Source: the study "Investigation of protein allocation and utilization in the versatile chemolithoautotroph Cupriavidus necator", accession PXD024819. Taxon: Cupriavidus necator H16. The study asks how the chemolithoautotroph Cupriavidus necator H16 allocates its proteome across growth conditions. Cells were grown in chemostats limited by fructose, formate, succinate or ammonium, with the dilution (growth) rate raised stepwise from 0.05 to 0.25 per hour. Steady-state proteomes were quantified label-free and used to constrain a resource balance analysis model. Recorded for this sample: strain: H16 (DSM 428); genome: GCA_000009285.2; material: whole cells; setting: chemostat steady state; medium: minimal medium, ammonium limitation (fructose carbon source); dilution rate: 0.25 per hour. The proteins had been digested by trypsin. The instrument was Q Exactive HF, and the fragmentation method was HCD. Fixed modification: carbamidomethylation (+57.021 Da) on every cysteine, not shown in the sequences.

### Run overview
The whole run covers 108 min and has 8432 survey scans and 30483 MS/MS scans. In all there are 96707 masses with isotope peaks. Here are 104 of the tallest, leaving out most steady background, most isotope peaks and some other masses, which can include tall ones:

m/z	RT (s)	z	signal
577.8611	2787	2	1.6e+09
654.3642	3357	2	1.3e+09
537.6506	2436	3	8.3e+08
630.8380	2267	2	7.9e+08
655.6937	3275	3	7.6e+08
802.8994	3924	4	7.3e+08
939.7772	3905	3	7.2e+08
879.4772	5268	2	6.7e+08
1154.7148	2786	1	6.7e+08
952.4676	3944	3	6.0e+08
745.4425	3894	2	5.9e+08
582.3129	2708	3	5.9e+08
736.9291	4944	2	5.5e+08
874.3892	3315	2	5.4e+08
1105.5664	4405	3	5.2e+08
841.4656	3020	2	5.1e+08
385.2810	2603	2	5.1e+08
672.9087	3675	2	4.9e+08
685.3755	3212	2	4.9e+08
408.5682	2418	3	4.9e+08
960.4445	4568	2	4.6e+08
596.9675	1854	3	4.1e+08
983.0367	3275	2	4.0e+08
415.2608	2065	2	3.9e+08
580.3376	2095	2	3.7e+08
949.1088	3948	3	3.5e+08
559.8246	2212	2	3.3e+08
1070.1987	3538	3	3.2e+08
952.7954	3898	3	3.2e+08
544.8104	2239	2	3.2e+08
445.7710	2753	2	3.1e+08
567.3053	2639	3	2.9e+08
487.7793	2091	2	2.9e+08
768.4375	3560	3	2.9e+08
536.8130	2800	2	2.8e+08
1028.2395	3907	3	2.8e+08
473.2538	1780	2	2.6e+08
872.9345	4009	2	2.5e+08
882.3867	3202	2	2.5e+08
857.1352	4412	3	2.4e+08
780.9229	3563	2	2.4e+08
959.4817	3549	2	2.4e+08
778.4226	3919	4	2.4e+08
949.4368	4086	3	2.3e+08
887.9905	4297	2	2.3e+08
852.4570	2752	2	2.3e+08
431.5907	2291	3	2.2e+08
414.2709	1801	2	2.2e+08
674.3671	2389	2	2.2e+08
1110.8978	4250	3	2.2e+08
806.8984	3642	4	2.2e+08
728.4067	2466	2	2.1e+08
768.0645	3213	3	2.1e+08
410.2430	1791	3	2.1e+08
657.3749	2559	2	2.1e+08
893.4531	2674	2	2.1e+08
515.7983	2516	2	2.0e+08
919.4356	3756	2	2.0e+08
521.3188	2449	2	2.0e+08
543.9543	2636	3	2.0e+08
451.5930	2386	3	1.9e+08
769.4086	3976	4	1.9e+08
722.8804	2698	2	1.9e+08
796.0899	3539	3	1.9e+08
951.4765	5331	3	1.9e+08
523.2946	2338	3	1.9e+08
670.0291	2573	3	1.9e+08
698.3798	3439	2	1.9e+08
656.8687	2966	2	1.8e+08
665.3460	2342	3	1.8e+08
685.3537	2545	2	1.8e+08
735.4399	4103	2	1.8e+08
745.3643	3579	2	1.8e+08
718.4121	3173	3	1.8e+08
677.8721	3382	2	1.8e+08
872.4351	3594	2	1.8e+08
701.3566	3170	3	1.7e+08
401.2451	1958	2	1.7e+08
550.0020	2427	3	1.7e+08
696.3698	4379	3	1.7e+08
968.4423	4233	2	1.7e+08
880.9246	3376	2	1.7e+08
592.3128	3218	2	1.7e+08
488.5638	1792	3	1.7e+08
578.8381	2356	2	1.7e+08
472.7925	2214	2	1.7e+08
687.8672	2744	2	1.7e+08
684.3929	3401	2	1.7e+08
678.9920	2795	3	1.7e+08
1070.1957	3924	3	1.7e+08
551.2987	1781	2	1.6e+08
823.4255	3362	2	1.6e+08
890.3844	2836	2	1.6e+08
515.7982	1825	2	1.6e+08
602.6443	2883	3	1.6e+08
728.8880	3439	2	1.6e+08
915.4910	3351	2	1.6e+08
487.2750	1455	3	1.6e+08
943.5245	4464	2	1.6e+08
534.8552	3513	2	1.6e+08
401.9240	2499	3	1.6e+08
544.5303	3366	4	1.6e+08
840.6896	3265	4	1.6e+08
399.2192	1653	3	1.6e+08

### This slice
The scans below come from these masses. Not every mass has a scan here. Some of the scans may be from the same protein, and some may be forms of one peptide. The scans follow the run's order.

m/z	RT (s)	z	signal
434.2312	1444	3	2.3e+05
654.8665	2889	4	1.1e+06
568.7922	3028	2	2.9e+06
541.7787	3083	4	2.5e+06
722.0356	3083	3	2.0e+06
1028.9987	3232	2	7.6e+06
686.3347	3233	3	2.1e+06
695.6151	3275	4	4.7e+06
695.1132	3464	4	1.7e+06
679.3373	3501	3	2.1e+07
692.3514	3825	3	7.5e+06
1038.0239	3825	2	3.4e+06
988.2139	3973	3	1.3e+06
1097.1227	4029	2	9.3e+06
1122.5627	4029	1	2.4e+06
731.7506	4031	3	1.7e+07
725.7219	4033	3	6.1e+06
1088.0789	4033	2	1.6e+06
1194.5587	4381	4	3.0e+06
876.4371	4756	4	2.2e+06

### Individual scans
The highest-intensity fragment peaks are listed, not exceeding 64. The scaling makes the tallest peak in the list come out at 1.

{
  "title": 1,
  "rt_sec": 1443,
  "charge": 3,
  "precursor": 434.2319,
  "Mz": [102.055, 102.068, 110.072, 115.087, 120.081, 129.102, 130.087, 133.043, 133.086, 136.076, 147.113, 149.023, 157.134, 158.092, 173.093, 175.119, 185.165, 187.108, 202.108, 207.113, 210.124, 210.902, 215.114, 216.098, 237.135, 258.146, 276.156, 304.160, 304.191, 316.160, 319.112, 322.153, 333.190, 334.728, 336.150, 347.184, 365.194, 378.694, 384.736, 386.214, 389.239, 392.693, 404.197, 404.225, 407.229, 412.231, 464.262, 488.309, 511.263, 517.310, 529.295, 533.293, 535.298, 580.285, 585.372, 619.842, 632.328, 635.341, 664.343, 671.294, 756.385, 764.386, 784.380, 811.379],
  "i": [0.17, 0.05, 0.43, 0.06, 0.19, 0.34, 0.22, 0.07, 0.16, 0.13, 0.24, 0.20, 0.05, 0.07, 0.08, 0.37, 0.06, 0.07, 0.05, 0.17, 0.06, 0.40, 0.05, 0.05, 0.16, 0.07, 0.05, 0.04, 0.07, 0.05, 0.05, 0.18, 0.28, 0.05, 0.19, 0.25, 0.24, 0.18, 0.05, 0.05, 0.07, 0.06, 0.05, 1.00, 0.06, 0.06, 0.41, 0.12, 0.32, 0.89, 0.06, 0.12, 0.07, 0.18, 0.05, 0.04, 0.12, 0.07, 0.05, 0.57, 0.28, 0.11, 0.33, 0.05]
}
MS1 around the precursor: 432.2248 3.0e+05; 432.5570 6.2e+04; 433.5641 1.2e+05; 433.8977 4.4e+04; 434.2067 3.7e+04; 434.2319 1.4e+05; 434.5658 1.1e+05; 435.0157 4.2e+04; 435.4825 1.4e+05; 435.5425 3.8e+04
Fragment ions:
- a2, 115.087
- Imm-C(cam), 133.043
- y1-NH3, 158.092
- y1, 175.119
- y2-NH3, 215.114
- y3-NH3, 316.160
- y3, 333.190
- b6 2+, 336.150
- y4-H2O, 386.214
- b7 2+, 392.693
- y4, 404.225
- b5, 511.263
- y5, 517.310
- b6, 671.294
- a7, 756.385
- b7, 784.380
Best hit: AARPDCIIATGR, 99%
Protein: Malic enzyme (NADP) (maeB, Q0KCX7)
Probably co-isolated: HVQVAEM(ox)VIEK, 3+, precursor 433.56. Ions: y1 147.113, b2 237.135, y2 276.156, b3 365.194, y3 389.239, b4 464.262, y4 488.309, b5 535.298, y5 635.341, b6 664.343, y6 764.386, b7 811.379

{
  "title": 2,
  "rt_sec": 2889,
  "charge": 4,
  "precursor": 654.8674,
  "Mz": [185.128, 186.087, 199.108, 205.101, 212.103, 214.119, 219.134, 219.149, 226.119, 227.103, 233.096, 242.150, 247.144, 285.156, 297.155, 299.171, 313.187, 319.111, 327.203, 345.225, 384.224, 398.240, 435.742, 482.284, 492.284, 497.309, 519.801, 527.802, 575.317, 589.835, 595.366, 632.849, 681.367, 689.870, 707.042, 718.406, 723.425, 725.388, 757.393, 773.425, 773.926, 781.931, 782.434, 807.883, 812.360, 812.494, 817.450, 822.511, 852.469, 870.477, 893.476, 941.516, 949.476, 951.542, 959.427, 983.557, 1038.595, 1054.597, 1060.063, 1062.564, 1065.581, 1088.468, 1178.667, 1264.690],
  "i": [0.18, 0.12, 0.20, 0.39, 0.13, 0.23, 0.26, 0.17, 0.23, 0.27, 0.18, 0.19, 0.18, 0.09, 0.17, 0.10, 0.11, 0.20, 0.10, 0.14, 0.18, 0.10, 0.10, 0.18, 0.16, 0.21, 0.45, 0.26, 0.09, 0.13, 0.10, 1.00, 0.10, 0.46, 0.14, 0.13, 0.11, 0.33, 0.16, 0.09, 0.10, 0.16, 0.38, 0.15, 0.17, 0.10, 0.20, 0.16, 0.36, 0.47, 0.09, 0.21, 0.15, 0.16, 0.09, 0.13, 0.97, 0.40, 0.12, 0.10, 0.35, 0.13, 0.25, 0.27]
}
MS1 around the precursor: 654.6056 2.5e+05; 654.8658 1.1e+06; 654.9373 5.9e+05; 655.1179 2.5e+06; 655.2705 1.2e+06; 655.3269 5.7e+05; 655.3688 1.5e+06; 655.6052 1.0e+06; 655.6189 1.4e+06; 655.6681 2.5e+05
Fragment ions:
- internal LA, 185.128
- internal AN, 186.087
- internal PE-CO, 199.108
- a2, 205.101
- internal NP, 212.103
- internal PE, 227.103
- b2, 233.096
- internal LAN, 299.171
- y7-NH3 2+, 398.240
- b8 2+, 435.742
- b9 2+, 492.284
- y9 2+, 519.801
- b10 2+, 527.802
- y10-H2O 2+, 575.317
- y11 2+, 632.849
- y12 2+, 689.870
- y13 2+, 725.388
- b7, 757.393
- y14-NH3 2+, 773.425
- y14-NH3 2+ 13C, 773.926
- y14 2+, 781.931
- y7, 812.494
- y15 2+, 817.450
- b8-H2O, 852.469
- b8, 870.477
- b9, 983.557
- y9, 1038.595
- b10, 1054.597
- y11, 1264.690
Best hit: TMADKPIILALANPEPEIRPEVAK, 90%
Protein: Malic enzyme (NADP) (maeB, Q0KCX7)

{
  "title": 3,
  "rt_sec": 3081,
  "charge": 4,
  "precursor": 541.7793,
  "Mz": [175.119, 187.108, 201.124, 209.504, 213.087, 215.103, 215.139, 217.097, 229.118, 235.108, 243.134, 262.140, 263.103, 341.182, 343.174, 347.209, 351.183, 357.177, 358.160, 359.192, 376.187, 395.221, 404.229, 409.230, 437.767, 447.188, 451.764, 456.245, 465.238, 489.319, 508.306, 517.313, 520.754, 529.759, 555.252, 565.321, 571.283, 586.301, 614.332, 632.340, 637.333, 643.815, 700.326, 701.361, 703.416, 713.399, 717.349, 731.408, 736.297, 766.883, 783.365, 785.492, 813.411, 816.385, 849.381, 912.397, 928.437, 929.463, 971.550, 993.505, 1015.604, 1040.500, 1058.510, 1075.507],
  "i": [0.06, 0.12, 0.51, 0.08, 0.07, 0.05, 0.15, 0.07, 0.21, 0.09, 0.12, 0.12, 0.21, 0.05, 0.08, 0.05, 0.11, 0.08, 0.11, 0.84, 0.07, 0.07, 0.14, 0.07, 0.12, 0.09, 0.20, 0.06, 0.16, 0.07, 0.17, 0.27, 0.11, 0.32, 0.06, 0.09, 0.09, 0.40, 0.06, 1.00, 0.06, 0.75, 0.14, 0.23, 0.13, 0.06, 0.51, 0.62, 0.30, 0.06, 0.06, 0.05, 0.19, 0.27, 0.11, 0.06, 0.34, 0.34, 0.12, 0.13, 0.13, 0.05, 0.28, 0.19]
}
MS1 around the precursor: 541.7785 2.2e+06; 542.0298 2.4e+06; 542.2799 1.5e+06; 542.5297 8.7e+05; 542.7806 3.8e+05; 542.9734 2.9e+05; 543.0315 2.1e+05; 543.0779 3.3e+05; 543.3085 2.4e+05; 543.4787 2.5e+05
Fragment ions:
- internal DV-CO, 187.108
- internal ID-CO, 201.124
- internal DP, 213.087
- internal DV, 215.103
- internal IE-CO, 215.139
- internal ID, 229.118
- internal FD-CO, 235.108
- internal IE, 243.134
- y2, 262.140
- internal FD, 263.103
- y3-H2O, 341.182
- internal DAR, 343.174
- b3, 347.209
- y6 2+, 351.183
- internal AGID, 357.177
- internal DIE, 358.160
- y3, 359.192
- internal FDI, 376.187
- b4, 404.229
- y8 2+, 465.238
- a5, 489.319
- b5, 517.313
- y9-H2O 2+, 520.754
- y9 2+, 529.759
- y10 2+, 586.301
- b6-H2O, 614.332
- b6, 632.340
- y11 2+, 643.815
- y6, 701.361
- a7, 703.416
- b7-H2O, 713.399
- y12 2+, 717.349
- b7, 731.408
- y13 2+, 766.883
- y7, 816.385
- y8, 929.463
- b9, 993.505
- y9-H2O, 1040.500
- y9, 1058.510
Best hit: KFAGIDVFDIELDARDPDK, 99%
Protein: Malic enzyme (NADP) (maeB, Q0KCX7)

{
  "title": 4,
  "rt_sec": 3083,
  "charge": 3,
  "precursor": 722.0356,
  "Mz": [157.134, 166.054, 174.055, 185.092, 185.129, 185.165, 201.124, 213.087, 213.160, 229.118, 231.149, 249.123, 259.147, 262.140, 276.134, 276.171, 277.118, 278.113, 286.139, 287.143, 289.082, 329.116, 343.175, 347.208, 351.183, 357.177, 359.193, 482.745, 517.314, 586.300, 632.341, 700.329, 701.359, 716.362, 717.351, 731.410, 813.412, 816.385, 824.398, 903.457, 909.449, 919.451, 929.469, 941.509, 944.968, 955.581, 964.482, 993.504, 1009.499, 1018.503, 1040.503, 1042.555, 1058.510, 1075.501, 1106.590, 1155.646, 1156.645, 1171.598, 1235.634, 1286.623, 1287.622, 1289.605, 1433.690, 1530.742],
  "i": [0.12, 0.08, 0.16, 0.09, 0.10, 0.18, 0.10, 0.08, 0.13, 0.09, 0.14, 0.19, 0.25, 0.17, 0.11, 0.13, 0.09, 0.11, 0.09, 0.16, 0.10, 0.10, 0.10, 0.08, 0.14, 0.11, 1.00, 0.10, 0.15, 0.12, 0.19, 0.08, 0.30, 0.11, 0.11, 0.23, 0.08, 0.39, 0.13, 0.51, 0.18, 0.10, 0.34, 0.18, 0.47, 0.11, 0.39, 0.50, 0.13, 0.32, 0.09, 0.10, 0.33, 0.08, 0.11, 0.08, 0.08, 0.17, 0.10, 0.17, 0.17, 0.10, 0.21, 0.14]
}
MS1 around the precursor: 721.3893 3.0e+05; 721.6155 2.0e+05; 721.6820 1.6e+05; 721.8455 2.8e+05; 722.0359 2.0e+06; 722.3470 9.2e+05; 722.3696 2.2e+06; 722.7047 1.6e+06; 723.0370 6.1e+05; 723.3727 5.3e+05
Same neutral mass as scan 3, at another charge and at about the same time. Shared peaks include scan 3's y3, y6, y6 2+, y7, y8, y9, y10 2+ and y12 2+.
Fragment ions:
- internal DP-CO, 185.092
- internal ID-CO, 201.124
- internal DP, 213.087
- internal ID, 229.118
- b2-NH3, 259.147
- y2, 262.140
- internal FAG, 276.134
- b2, 276.171
- internal GID, 286.139
- internal DAR, 343.175
- b3, 347.208
- y6 2+, 351.183
- internal AGID, 357.177
- y3, 359.193
- b5, 517.314
- y10 2+, 586.300
- b6, 632.341
- y6, 701.359
- precursor-NH3 3+, 716.362
- y12 2+, 717.351
- b7, 731.410
- y7, 816.385
- y14 2+, 824.398
- b16 2+, 903.457
- y16 2+, 909.449
- y8, 929.469
- y17 2+, 944.968
- b9, 993.504
- b18 2+, 1009.499
- y18 2+, 1018.503
- y9-H2O, 1040.503
- y9, 1058.510
- b10, 1106.590
- y10, 1171.598
- b11, 1235.634
- y11, 1286.623
- y11 13C, 1287.622
- y12, 1433.690
Best hit: KFAGIDVFDIELDARDPDK, 99%
Protein: Malic enzyme (NADP) (maeB, Q0KCX7)

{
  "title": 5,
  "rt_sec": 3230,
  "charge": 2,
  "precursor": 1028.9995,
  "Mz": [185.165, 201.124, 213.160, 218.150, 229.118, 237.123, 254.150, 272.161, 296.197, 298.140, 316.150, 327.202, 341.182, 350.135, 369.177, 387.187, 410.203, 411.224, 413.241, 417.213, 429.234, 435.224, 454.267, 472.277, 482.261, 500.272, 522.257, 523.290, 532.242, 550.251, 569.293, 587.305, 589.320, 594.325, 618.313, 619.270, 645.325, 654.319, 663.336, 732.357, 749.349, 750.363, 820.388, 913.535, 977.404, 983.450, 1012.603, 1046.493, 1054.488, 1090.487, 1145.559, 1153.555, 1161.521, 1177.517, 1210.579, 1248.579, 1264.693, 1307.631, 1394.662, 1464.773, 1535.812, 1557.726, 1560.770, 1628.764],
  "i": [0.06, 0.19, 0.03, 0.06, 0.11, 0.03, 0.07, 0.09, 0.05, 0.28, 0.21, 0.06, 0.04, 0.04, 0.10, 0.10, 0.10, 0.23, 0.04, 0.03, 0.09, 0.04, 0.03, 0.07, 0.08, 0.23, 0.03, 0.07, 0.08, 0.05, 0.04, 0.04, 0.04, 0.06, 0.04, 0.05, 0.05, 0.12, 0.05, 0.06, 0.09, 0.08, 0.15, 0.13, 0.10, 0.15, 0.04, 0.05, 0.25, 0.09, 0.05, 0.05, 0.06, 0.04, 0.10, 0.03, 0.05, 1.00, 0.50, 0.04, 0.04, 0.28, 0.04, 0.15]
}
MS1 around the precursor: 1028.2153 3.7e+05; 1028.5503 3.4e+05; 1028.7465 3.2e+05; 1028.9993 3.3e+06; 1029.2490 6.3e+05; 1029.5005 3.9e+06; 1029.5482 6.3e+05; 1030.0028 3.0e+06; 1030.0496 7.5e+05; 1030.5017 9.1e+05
Fragment ions:
- a2, 201.124
- y2, 218.150
- b2, 229.118
- internal PGV, 254.150
- internal SLA, 272.161
- b3-H2O, 298.140
- b3, 316.150
- internal SPGV, 341.182
- b4-H2O, 411.224
- b4, 429.234
- internal SLAY, 435.224
- a5, 472.277
- b5-H2O, 482.261
- b5, 500.272
- y5, 589.320
- b6-H2O, 645.325
- y12 2+, 654.319
- b6, 663.336
- b7-H2O, 732.357
- y6, 749.349
- b7, 750.363
- y7, 820.388
- y8, 983.450
- y9, 1054.488
- y10, 1153.555
- y11, 1210.579
- y12, 1307.631
- y13, 1394.662
- y14, 1557.726
- y15, 1628.764
Best hit: DLSLAYSPGVAYACEEIAK, 99%
Protein: Malic enzyme (NADP) (maeB, Q0KCX7)

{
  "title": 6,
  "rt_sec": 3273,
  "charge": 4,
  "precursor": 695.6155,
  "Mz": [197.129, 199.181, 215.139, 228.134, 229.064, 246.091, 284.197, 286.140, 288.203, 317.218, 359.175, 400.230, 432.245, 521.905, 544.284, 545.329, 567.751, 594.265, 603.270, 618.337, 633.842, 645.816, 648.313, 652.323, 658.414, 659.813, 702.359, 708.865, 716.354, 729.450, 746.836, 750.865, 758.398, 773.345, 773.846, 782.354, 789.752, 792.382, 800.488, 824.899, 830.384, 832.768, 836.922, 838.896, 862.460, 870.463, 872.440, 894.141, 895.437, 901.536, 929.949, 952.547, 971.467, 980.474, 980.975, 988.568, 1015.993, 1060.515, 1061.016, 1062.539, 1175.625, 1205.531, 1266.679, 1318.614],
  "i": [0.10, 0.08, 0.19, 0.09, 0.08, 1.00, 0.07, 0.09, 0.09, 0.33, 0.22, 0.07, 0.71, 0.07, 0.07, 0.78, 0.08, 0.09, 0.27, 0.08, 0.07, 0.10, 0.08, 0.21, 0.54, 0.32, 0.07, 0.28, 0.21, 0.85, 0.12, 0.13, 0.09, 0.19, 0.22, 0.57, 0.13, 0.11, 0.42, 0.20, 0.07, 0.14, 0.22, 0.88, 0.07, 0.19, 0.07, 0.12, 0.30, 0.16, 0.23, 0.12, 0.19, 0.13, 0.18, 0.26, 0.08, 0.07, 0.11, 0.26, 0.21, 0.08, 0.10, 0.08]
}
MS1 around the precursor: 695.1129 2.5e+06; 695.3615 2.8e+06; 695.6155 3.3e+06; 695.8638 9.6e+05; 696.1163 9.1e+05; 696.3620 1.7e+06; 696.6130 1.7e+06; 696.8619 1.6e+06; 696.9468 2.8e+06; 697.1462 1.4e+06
Fragment ions:
- internal PV, 197.129
- internal NI, 228.134
- b2-NH3, 229.064
- b2, 246.091
- internal LN(deam)G, 286.140
- y3, 317.218
- b3, 359.175
- y4, 432.245
- b14 3+, 521.905
- y5, 545.329
- y24 4+, 633.842
- y6, 658.414
- b6, 702.359
- y7, 729.450
- b13 2+, 746.836
- b14-H2O 2+, 773.345
- b14-NH3 2+, 773.846
- b14 2+, 782.354
- y8, 800.488
- b15-NH3 2+, 830.384
- b15 2+, 838.896
- b16 2+, 895.437
- y9, 901.536
- b17-H2O 2+, 929.949
- b18-H2O 2+, 980.474
- b18-H2O 2+ 13C, 980.975
- y10, 988.568
- b19-H2O 2+, 1015.993
- b20 2+, 1060.515
- b20 2+ 13C, 1061.016
- y24 2+, 1266.679
Best hit: MNIPVFHDDQHGTAIISTAALLN(deam)GLK isolated at M+2, 85%; alternatively something else, 15%
Protein: Malic enzyme (NADP) (maeB, Q0KCX7)

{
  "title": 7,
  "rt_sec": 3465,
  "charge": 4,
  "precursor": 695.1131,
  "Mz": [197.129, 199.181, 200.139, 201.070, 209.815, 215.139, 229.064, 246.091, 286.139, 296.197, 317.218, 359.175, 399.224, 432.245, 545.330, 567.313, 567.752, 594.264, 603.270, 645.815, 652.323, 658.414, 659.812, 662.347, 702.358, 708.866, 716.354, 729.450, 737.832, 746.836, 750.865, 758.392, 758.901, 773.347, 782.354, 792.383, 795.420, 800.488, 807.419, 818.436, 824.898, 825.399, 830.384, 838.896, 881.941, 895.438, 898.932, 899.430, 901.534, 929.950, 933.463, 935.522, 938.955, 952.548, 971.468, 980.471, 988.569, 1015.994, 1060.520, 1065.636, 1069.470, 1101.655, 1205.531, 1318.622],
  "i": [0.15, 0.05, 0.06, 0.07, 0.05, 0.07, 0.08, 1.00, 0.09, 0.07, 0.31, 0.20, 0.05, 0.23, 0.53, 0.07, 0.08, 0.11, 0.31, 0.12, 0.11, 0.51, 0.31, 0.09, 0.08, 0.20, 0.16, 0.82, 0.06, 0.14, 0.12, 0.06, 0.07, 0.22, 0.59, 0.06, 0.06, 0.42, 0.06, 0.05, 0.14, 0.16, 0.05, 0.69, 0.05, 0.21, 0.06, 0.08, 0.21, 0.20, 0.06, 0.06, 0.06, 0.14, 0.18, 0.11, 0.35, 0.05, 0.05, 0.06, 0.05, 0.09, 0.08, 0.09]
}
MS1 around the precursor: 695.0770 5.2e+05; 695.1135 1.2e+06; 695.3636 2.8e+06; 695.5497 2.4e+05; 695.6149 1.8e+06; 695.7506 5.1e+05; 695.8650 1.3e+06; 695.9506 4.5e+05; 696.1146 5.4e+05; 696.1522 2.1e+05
Fragment ions:
- internal PV, 197.129
- b2-NH3, 229.064
- b2, 246.091
- internal LN(deam)G, 286.139
- y3, 317.218
- b3, 359.175
- internal LLN(deam)G, 399.224
- y4, 432.245
- y5, 545.330
- y6, 658.414
- b6, 702.358
- y7, 729.450
- b13-H2O 2+, 737.832
- b13 2+, 746.836
- b14-H2O 2+, 773.347
- b14 2+, 782.354
- y8, 800.488
- b15-NH3 2+, 830.384
- b15 2+, 838.896
- b16 2+, 895.438
- y9, 901.534
- b17-H2O 2+, 929.950
- b17 2+, 938.955
- b18-H2O 2+, 980.471
- y10, 988.569
- b19-H2O 2+, 1015.994
- b20 2+, 1060.520
- b9, 1069.470
- y11, 1101.655
Best hit: MNIPVFHDDQHGTAIISTAALLN(deam)GLK, 99%
Protein: Malic enzyme (NADP) (maeB, Q0KCX7)

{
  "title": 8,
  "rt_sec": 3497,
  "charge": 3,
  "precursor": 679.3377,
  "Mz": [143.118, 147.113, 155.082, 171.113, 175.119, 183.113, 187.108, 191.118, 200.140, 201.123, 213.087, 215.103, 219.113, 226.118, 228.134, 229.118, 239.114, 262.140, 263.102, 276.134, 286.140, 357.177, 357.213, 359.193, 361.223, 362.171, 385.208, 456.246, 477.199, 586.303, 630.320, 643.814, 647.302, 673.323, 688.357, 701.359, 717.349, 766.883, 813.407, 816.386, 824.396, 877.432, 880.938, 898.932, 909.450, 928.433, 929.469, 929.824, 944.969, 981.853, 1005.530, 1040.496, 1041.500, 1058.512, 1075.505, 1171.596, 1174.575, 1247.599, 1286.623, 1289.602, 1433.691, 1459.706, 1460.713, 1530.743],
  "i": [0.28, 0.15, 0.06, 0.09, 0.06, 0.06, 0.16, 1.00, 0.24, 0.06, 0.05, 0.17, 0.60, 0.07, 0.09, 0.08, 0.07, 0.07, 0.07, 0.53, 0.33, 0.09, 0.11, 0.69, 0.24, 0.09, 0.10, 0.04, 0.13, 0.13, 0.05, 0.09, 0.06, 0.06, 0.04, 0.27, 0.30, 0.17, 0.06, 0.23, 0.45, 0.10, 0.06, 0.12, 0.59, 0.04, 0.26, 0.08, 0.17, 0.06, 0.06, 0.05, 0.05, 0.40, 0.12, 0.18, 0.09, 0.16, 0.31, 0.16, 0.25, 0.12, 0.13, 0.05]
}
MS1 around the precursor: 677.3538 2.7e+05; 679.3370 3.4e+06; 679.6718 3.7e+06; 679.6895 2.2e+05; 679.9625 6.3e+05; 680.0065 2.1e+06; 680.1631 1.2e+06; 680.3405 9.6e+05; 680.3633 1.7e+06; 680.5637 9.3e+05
Compared with scan 4, this peptide measures about 128.09 Da lighter. Shared peaks include scan 4's y10, y10 2+, y11, y12, y12 2+, y14 2+, y16 2+ and y17 2+. Moved by the same mass: scan 4's b3 to 219.113 (b2 here).
Fragment ions:
- internal GI-CO, 143.118
- y1, 147.113
- internal GI, 171.113
- internal DV-CO, 187.108
- a2, 191.118
- internal ID-CO, 201.123
- internal DP, 213.087
- internal DV, 215.103
- b2, 219.113
- internal ID, 229.118
- y2, 262.140
- internal FD, 263.102
- b3, 276.134
- internal GID, 286.140
- internal AGID, 357.177
- y3, 359.193
- internal DVF, 362.171
- internal GIDV, 385.208
- internal DVFD, 477.199
- y10 2+, 586.303
- y5, 630.320
- y11 2+, 643.814
- y6, 701.359
- y12 2+, 717.349
- y13 2+, 766.883
- y7, 816.386
- y14 2+, 824.396
- y15 2+, 880.938
- y16 2+, 909.450
- y8, 929.469
- y17 2+, 944.969
- y9-H2O, 1040.496
- y9-H2O 13C, 1041.500
- y9, 1058.512
- y10, 1171.596
- y11, 1286.623
- y12, 1433.691
Best hit: FAGIDVFDIELDARDPDK, 99%
Protein: Malic enzyme (NADP) (maeB, Q0KCX7)

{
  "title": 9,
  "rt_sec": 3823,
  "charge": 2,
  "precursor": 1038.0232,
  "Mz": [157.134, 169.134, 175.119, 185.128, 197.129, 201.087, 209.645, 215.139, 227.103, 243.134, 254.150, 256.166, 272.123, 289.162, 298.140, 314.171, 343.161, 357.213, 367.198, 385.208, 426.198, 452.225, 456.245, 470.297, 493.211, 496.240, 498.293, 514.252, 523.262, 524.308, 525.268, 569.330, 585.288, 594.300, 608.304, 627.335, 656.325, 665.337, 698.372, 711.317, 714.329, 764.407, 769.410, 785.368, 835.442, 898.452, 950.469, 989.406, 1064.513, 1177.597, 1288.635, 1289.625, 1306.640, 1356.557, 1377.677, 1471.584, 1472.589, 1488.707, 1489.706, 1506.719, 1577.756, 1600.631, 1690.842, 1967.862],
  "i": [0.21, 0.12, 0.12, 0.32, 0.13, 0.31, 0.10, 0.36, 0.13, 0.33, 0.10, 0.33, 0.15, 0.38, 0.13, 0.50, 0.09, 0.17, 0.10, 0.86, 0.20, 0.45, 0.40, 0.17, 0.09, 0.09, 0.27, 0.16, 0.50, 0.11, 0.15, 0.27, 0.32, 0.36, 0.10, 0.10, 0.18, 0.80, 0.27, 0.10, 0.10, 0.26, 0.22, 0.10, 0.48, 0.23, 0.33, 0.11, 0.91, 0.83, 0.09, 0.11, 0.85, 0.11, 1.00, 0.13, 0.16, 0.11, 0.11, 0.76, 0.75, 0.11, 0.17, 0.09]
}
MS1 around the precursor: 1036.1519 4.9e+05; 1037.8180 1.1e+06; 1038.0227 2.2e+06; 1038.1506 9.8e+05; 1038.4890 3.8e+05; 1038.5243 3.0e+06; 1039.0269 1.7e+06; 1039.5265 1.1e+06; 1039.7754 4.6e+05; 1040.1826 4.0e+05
Fragment ions:
- a2, 157.134
- y1, 175.119
- b2, 185.128
- internal AE, 201.087
- internal EL-CO, 215.139
- internal EL, 243.134
- b3, 256.166
- internal AEA, 272.123
- y3, 289.162
- internal IAE, 314.171
- internal LND, 343.161
- a4, 357.213
- b4-H2O, 367.198
- b4, 385.208
- y4, 452.225
- a5, 470.297
- b5, 498.293
- y5, 523.262
- b6, 569.330
- y6, 594.300
- y7, 665.337
- b7, 698.372
- y8, 764.407
- b8, 769.410
- y9, 835.442
- b9, 898.452
- y10, 950.469
- y11, 1064.513
- y12, 1177.597
- y13-H2O, 1288.635
- y13-NH3, 1289.625
- y13, 1306.640
- y14, 1377.677
- y15-H2O, 1488.707
- y15-NH3, 1489.706
- y15, 1506.719
- y16, 1577.756
- y17, 1690.842
Best hit: AIAELAEAELNDAVAAAYGGR, 99%
Protein: Malic enzyme (NADP) (maeB, Q0KCX7)

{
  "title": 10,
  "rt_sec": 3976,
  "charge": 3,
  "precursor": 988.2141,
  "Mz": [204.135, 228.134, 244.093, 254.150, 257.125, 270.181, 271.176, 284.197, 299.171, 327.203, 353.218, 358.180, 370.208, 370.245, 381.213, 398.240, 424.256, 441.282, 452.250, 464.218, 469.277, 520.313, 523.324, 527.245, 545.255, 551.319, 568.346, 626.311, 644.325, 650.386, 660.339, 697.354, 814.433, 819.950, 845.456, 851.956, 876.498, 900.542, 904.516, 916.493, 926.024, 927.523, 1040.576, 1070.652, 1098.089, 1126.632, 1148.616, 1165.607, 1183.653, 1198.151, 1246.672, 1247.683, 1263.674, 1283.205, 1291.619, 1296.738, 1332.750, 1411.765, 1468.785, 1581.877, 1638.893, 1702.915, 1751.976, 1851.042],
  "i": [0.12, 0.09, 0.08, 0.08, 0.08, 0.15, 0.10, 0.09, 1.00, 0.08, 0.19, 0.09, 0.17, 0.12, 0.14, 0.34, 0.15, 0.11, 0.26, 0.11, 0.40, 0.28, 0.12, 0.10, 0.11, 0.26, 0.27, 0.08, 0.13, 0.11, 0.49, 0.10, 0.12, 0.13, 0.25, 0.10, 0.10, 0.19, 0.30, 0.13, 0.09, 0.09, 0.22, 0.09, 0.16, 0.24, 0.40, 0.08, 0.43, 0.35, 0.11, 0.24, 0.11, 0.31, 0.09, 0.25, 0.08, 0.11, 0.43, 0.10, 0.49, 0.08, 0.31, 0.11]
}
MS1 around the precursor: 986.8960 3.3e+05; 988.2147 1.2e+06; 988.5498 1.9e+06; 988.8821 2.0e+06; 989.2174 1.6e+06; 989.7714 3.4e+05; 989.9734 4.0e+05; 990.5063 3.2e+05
Fragment ions:
- y2, 204.135
- internal NL, 228.134
- internal VAV, 270.181
- a3, 271.176
- internal LVA, 284.197
- b3, 299.171
- internal NLV, 327.203
- a4, 370.245
- b4-NH3, 381.213
- b4, 398.240
- a5, 441.282
- b5-NH3, 452.250
- y4, 464.218
- b5, 469.277
- b6-NH3, 551.319
- b6, 568.346
- b7-NH3, 650.386
- y6, 660.339
- y17 2+, 819.950
- y8, 845.456
- y18 2+, 876.498
- y9, 916.493
- y19 2+, 926.024
- y22 2+, 1040.576
- y23 2+, 1098.089
- y11, 1126.632
- y24 2+, 1148.616
- y12, 1183.653
- y25 2+, 1198.151
- y26 2+, 1247.683
- y27 2+, 1283.205
- y13, 1296.738
- y14, 1411.765
- y15, 1468.785
- y16, 1581.877
- y17, 1638.893
- y18, 1751.976
- y19, 1851.042
Best hit: ANLVAVVTN(deam)GTAVLGLGDIGPLAGKPVMEGK, 98%
Protein: Malic enzyme (NADP) (maeB, Q0KCX7)

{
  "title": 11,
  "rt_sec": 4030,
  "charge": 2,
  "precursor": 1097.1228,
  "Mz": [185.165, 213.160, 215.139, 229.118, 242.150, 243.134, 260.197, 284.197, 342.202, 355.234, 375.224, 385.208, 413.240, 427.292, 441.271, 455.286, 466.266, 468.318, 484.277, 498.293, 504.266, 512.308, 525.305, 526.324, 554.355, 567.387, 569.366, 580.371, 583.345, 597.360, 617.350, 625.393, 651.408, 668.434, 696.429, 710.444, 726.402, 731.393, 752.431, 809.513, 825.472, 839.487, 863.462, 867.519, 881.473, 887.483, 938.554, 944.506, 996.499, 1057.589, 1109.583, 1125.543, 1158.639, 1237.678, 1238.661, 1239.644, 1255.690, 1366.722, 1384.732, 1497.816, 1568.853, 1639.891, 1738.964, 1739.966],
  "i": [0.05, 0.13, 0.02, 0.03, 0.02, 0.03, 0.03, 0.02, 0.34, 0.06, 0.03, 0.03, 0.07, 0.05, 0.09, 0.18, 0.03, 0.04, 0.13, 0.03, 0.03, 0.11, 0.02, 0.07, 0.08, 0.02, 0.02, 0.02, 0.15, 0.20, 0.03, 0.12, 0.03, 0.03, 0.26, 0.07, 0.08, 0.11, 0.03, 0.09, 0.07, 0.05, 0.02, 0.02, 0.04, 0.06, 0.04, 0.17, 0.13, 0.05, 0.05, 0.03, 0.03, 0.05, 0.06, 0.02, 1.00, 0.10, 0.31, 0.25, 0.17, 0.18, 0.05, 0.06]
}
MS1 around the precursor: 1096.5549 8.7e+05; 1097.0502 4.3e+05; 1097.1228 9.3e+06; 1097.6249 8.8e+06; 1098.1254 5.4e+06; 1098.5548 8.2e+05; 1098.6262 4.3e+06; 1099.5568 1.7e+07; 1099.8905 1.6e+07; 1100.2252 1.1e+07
Fragment ions:
- a2, 185.165
- b2, 213.160
- internal TL, 215.139
- internal VE, 229.118
- internal VAA, 242.150
- internal EI, 243.134
- y2, 260.197
- internal IVA, 284.197
- b3, 342.202
- internal IVAA, 355.234
- y3, 375.224
- internal AALE, 385.208
- internal EIVA, 413.240
- a4, 427.292
- internal VEIV, 441.271
- b4, 455.286
- y4, 504.266
- internal PTLGGV, 525.305
- b5, 554.355
- y5, 617.350
- b6, 625.393
- a7, 668.434
- b7, 696.429
- y6, 731.393
- b8, 809.513
- y8, 887.483
- b9, 938.554
- y9, 944.506
- y10, 1057.589
- y11, 1158.639
- y12-H2O, 1237.678
- y12-NH3, 1238.661
- y12, 1255.690
- y13-H2O, 1366.722
- y13, 1384.732
- y14, 1497.816
- y15, 1568.853
- y16, 1639.891
- y17, 1738.964
- y17 13C, 1739.966
Best hit: IVEIVAALEPTLGGVNLEDIK, 99%
Protein: Malic enzyme (NADP) (maeB, Q0KCX7)

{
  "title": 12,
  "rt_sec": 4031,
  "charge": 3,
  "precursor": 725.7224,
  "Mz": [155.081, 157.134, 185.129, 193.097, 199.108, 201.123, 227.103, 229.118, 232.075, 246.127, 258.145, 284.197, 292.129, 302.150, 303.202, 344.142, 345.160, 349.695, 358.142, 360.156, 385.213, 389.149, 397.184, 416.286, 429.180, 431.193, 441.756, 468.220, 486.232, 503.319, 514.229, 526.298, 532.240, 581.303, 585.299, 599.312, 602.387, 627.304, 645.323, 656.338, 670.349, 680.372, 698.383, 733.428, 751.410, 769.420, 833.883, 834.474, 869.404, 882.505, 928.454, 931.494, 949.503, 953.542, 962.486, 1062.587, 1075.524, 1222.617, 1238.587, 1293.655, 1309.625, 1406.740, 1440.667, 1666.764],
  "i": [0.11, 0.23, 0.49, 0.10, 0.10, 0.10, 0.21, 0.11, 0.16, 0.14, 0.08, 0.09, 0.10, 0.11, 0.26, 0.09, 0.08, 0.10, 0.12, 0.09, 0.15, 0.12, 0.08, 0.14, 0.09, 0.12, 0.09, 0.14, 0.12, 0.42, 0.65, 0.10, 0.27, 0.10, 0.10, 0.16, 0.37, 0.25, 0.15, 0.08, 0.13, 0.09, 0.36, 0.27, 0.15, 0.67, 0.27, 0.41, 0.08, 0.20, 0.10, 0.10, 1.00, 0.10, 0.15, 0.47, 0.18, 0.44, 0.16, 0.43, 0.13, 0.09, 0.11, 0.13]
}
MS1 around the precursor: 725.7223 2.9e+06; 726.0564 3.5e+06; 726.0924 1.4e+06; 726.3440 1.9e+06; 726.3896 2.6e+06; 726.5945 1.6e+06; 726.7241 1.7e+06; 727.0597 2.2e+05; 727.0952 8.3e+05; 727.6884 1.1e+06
Fragment ions:
- a2, 157.134
- b2, 185.129
- internal SL, 201.123
- internal LD, 229.118
- internal AC, 232.075
- internal AVS, 258.145
- b3, 284.197
- y3, 303.202
- internal IAC, 345.160
- internal CLD, 389.149
- y4, 416.286
- y5, 503.319
- y6, 602.387
- b9-H2O, 680.372
- b9, 698.383
- y7, 733.428
- b10-H2O, 751.410
- b10, 769.420
- y8, 834.474
- b11, 882.505
- y9-H2O, 931.494
- y9, 949.503
- b12, 953.542
- y10, 1062.587
- y11, 1222.617
- y12, 1293.655
- y13, 1406.740
Best hit: LAVSGAGAAAIACLDTMVSLGVK, 99%
Protein: Malic enzyme (NADP) (maeB, Q0KCX7)

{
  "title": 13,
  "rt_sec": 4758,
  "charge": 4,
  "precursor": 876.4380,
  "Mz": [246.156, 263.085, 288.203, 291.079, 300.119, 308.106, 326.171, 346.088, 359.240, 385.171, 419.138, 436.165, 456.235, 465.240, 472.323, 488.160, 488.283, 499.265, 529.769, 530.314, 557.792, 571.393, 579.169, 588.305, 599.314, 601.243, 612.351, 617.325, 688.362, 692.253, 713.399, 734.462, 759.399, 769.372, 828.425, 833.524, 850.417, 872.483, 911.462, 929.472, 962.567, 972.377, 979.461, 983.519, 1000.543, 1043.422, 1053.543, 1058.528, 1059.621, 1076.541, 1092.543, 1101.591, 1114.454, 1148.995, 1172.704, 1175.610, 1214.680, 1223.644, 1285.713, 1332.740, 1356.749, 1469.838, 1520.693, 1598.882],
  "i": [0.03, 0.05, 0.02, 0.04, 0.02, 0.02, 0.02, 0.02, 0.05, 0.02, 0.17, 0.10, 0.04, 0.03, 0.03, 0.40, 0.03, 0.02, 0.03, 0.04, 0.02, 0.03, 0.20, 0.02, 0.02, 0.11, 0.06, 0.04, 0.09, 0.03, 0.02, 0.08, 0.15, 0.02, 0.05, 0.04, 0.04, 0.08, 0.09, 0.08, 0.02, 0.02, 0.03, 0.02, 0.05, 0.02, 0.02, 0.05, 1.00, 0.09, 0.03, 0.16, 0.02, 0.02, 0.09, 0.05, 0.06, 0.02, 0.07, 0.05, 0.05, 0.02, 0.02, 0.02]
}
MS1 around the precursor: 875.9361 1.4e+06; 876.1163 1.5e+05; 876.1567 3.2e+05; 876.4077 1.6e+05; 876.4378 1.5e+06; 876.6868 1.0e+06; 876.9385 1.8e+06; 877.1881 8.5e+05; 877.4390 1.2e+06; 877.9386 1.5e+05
Fragment ions:
- y2, 246.156
- internal DPS, 300.119
- internal N(deam)DD, 346.088
- y3, 359.240
- internal PSAE, 385.171
- b8-H2O 2+, 456.235
- b8 2+, 465.240
- y4, 488.283
- b4, 499.265
- b9-H2O 2+, 529.769
- b10 2+, 588.305
- y5-H2O, 599.314
- b5, 612.351
- y5, 617.325
- y6, 688.362
- b6, 713.399
- y7, 759.399
- b7, 828.425
- y8, 872.483
- b8-H2O, 911.462
- b8, 929.472
- y9-NH3, 983.519
- y9, 1000.543
- b9-H2O, 1058.528
- b9, 1076.541
- y10, 1101.591
- b10, 1175.610
- y11, 1214.680
- y12, 1285.713
- y13, 1356.749
- y14, 1469.838
- b13, 1520.693
- y15, 1598.882
Best hit: HTLFITDTFVN(deam)DDPSAEQ(deam)LAAITQLAAEEIAR, 50%; alternatively HTLFITDTFVN(deam)DDPSAEQLAAITQLAAEEIAR isolated at M+1, 40%
The extra dalton could be deamidation or an isotope peak.
Protein: a variant or close relative of Malic enzyme (NADP) (maeB, Q0KCX7)

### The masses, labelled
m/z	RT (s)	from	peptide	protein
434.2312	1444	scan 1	AARPDCIIATGR	maeB
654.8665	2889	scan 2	TMADKPIILALANPEPEIRPEVAK	maeB
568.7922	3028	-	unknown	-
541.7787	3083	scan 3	KFAGIDVFDIELDARDPDK	maeB
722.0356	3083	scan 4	KFAGIDVFDIELDARDPDK	maeB
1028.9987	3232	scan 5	DLSLAYSPGVAYACEEIAK	maeB
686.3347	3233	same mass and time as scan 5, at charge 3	DLSLAYSPGVAYACEEIAK	maeB
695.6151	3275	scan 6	MNIPVFHDDQHGTAIISTAALLN(deam)GLK isolated at M+2	maeB
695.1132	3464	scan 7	MNIPVFHDDQHGTAIISTAALLN(deam)GLK	maeB
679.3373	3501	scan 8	FAGIDVFDIELDARDPDK	maeB
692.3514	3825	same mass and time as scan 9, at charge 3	AIAELAEAELNDAVAAAYGGR	maeB
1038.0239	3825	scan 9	AIAELAEAELNDAVAAAYGGR	maeB
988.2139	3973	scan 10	ANLVAVVTN(deam)GTAVLGLGDIGPLAGKPVMEGK	maeB
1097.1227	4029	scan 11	IVEIVAALEPTLGGVNLEDIK	maeB
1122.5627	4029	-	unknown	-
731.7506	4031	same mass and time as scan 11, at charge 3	IVEIVAALEPTLGGVNLEDIK	maeB
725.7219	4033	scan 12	LAVSGAGAAAIACLDTMVSLGVK	maeB
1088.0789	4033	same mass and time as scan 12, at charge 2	LAVSGAGAAAIACLDTMVSLGVK	maeB
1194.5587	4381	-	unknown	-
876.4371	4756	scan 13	HTLFITDTFVN(deam)DDPSAEQ(deam)LAAITQLAAEEIAR (uncertain)	a variant or close relative of maeB

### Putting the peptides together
- Scans 1, 2, 3, 4, 5, 6, 7, 8, 9, 10, 11, 12 and 13: 11 peptides of Malic enzyme (NADP) (maeB, Q0KCX7) or of its close relatives.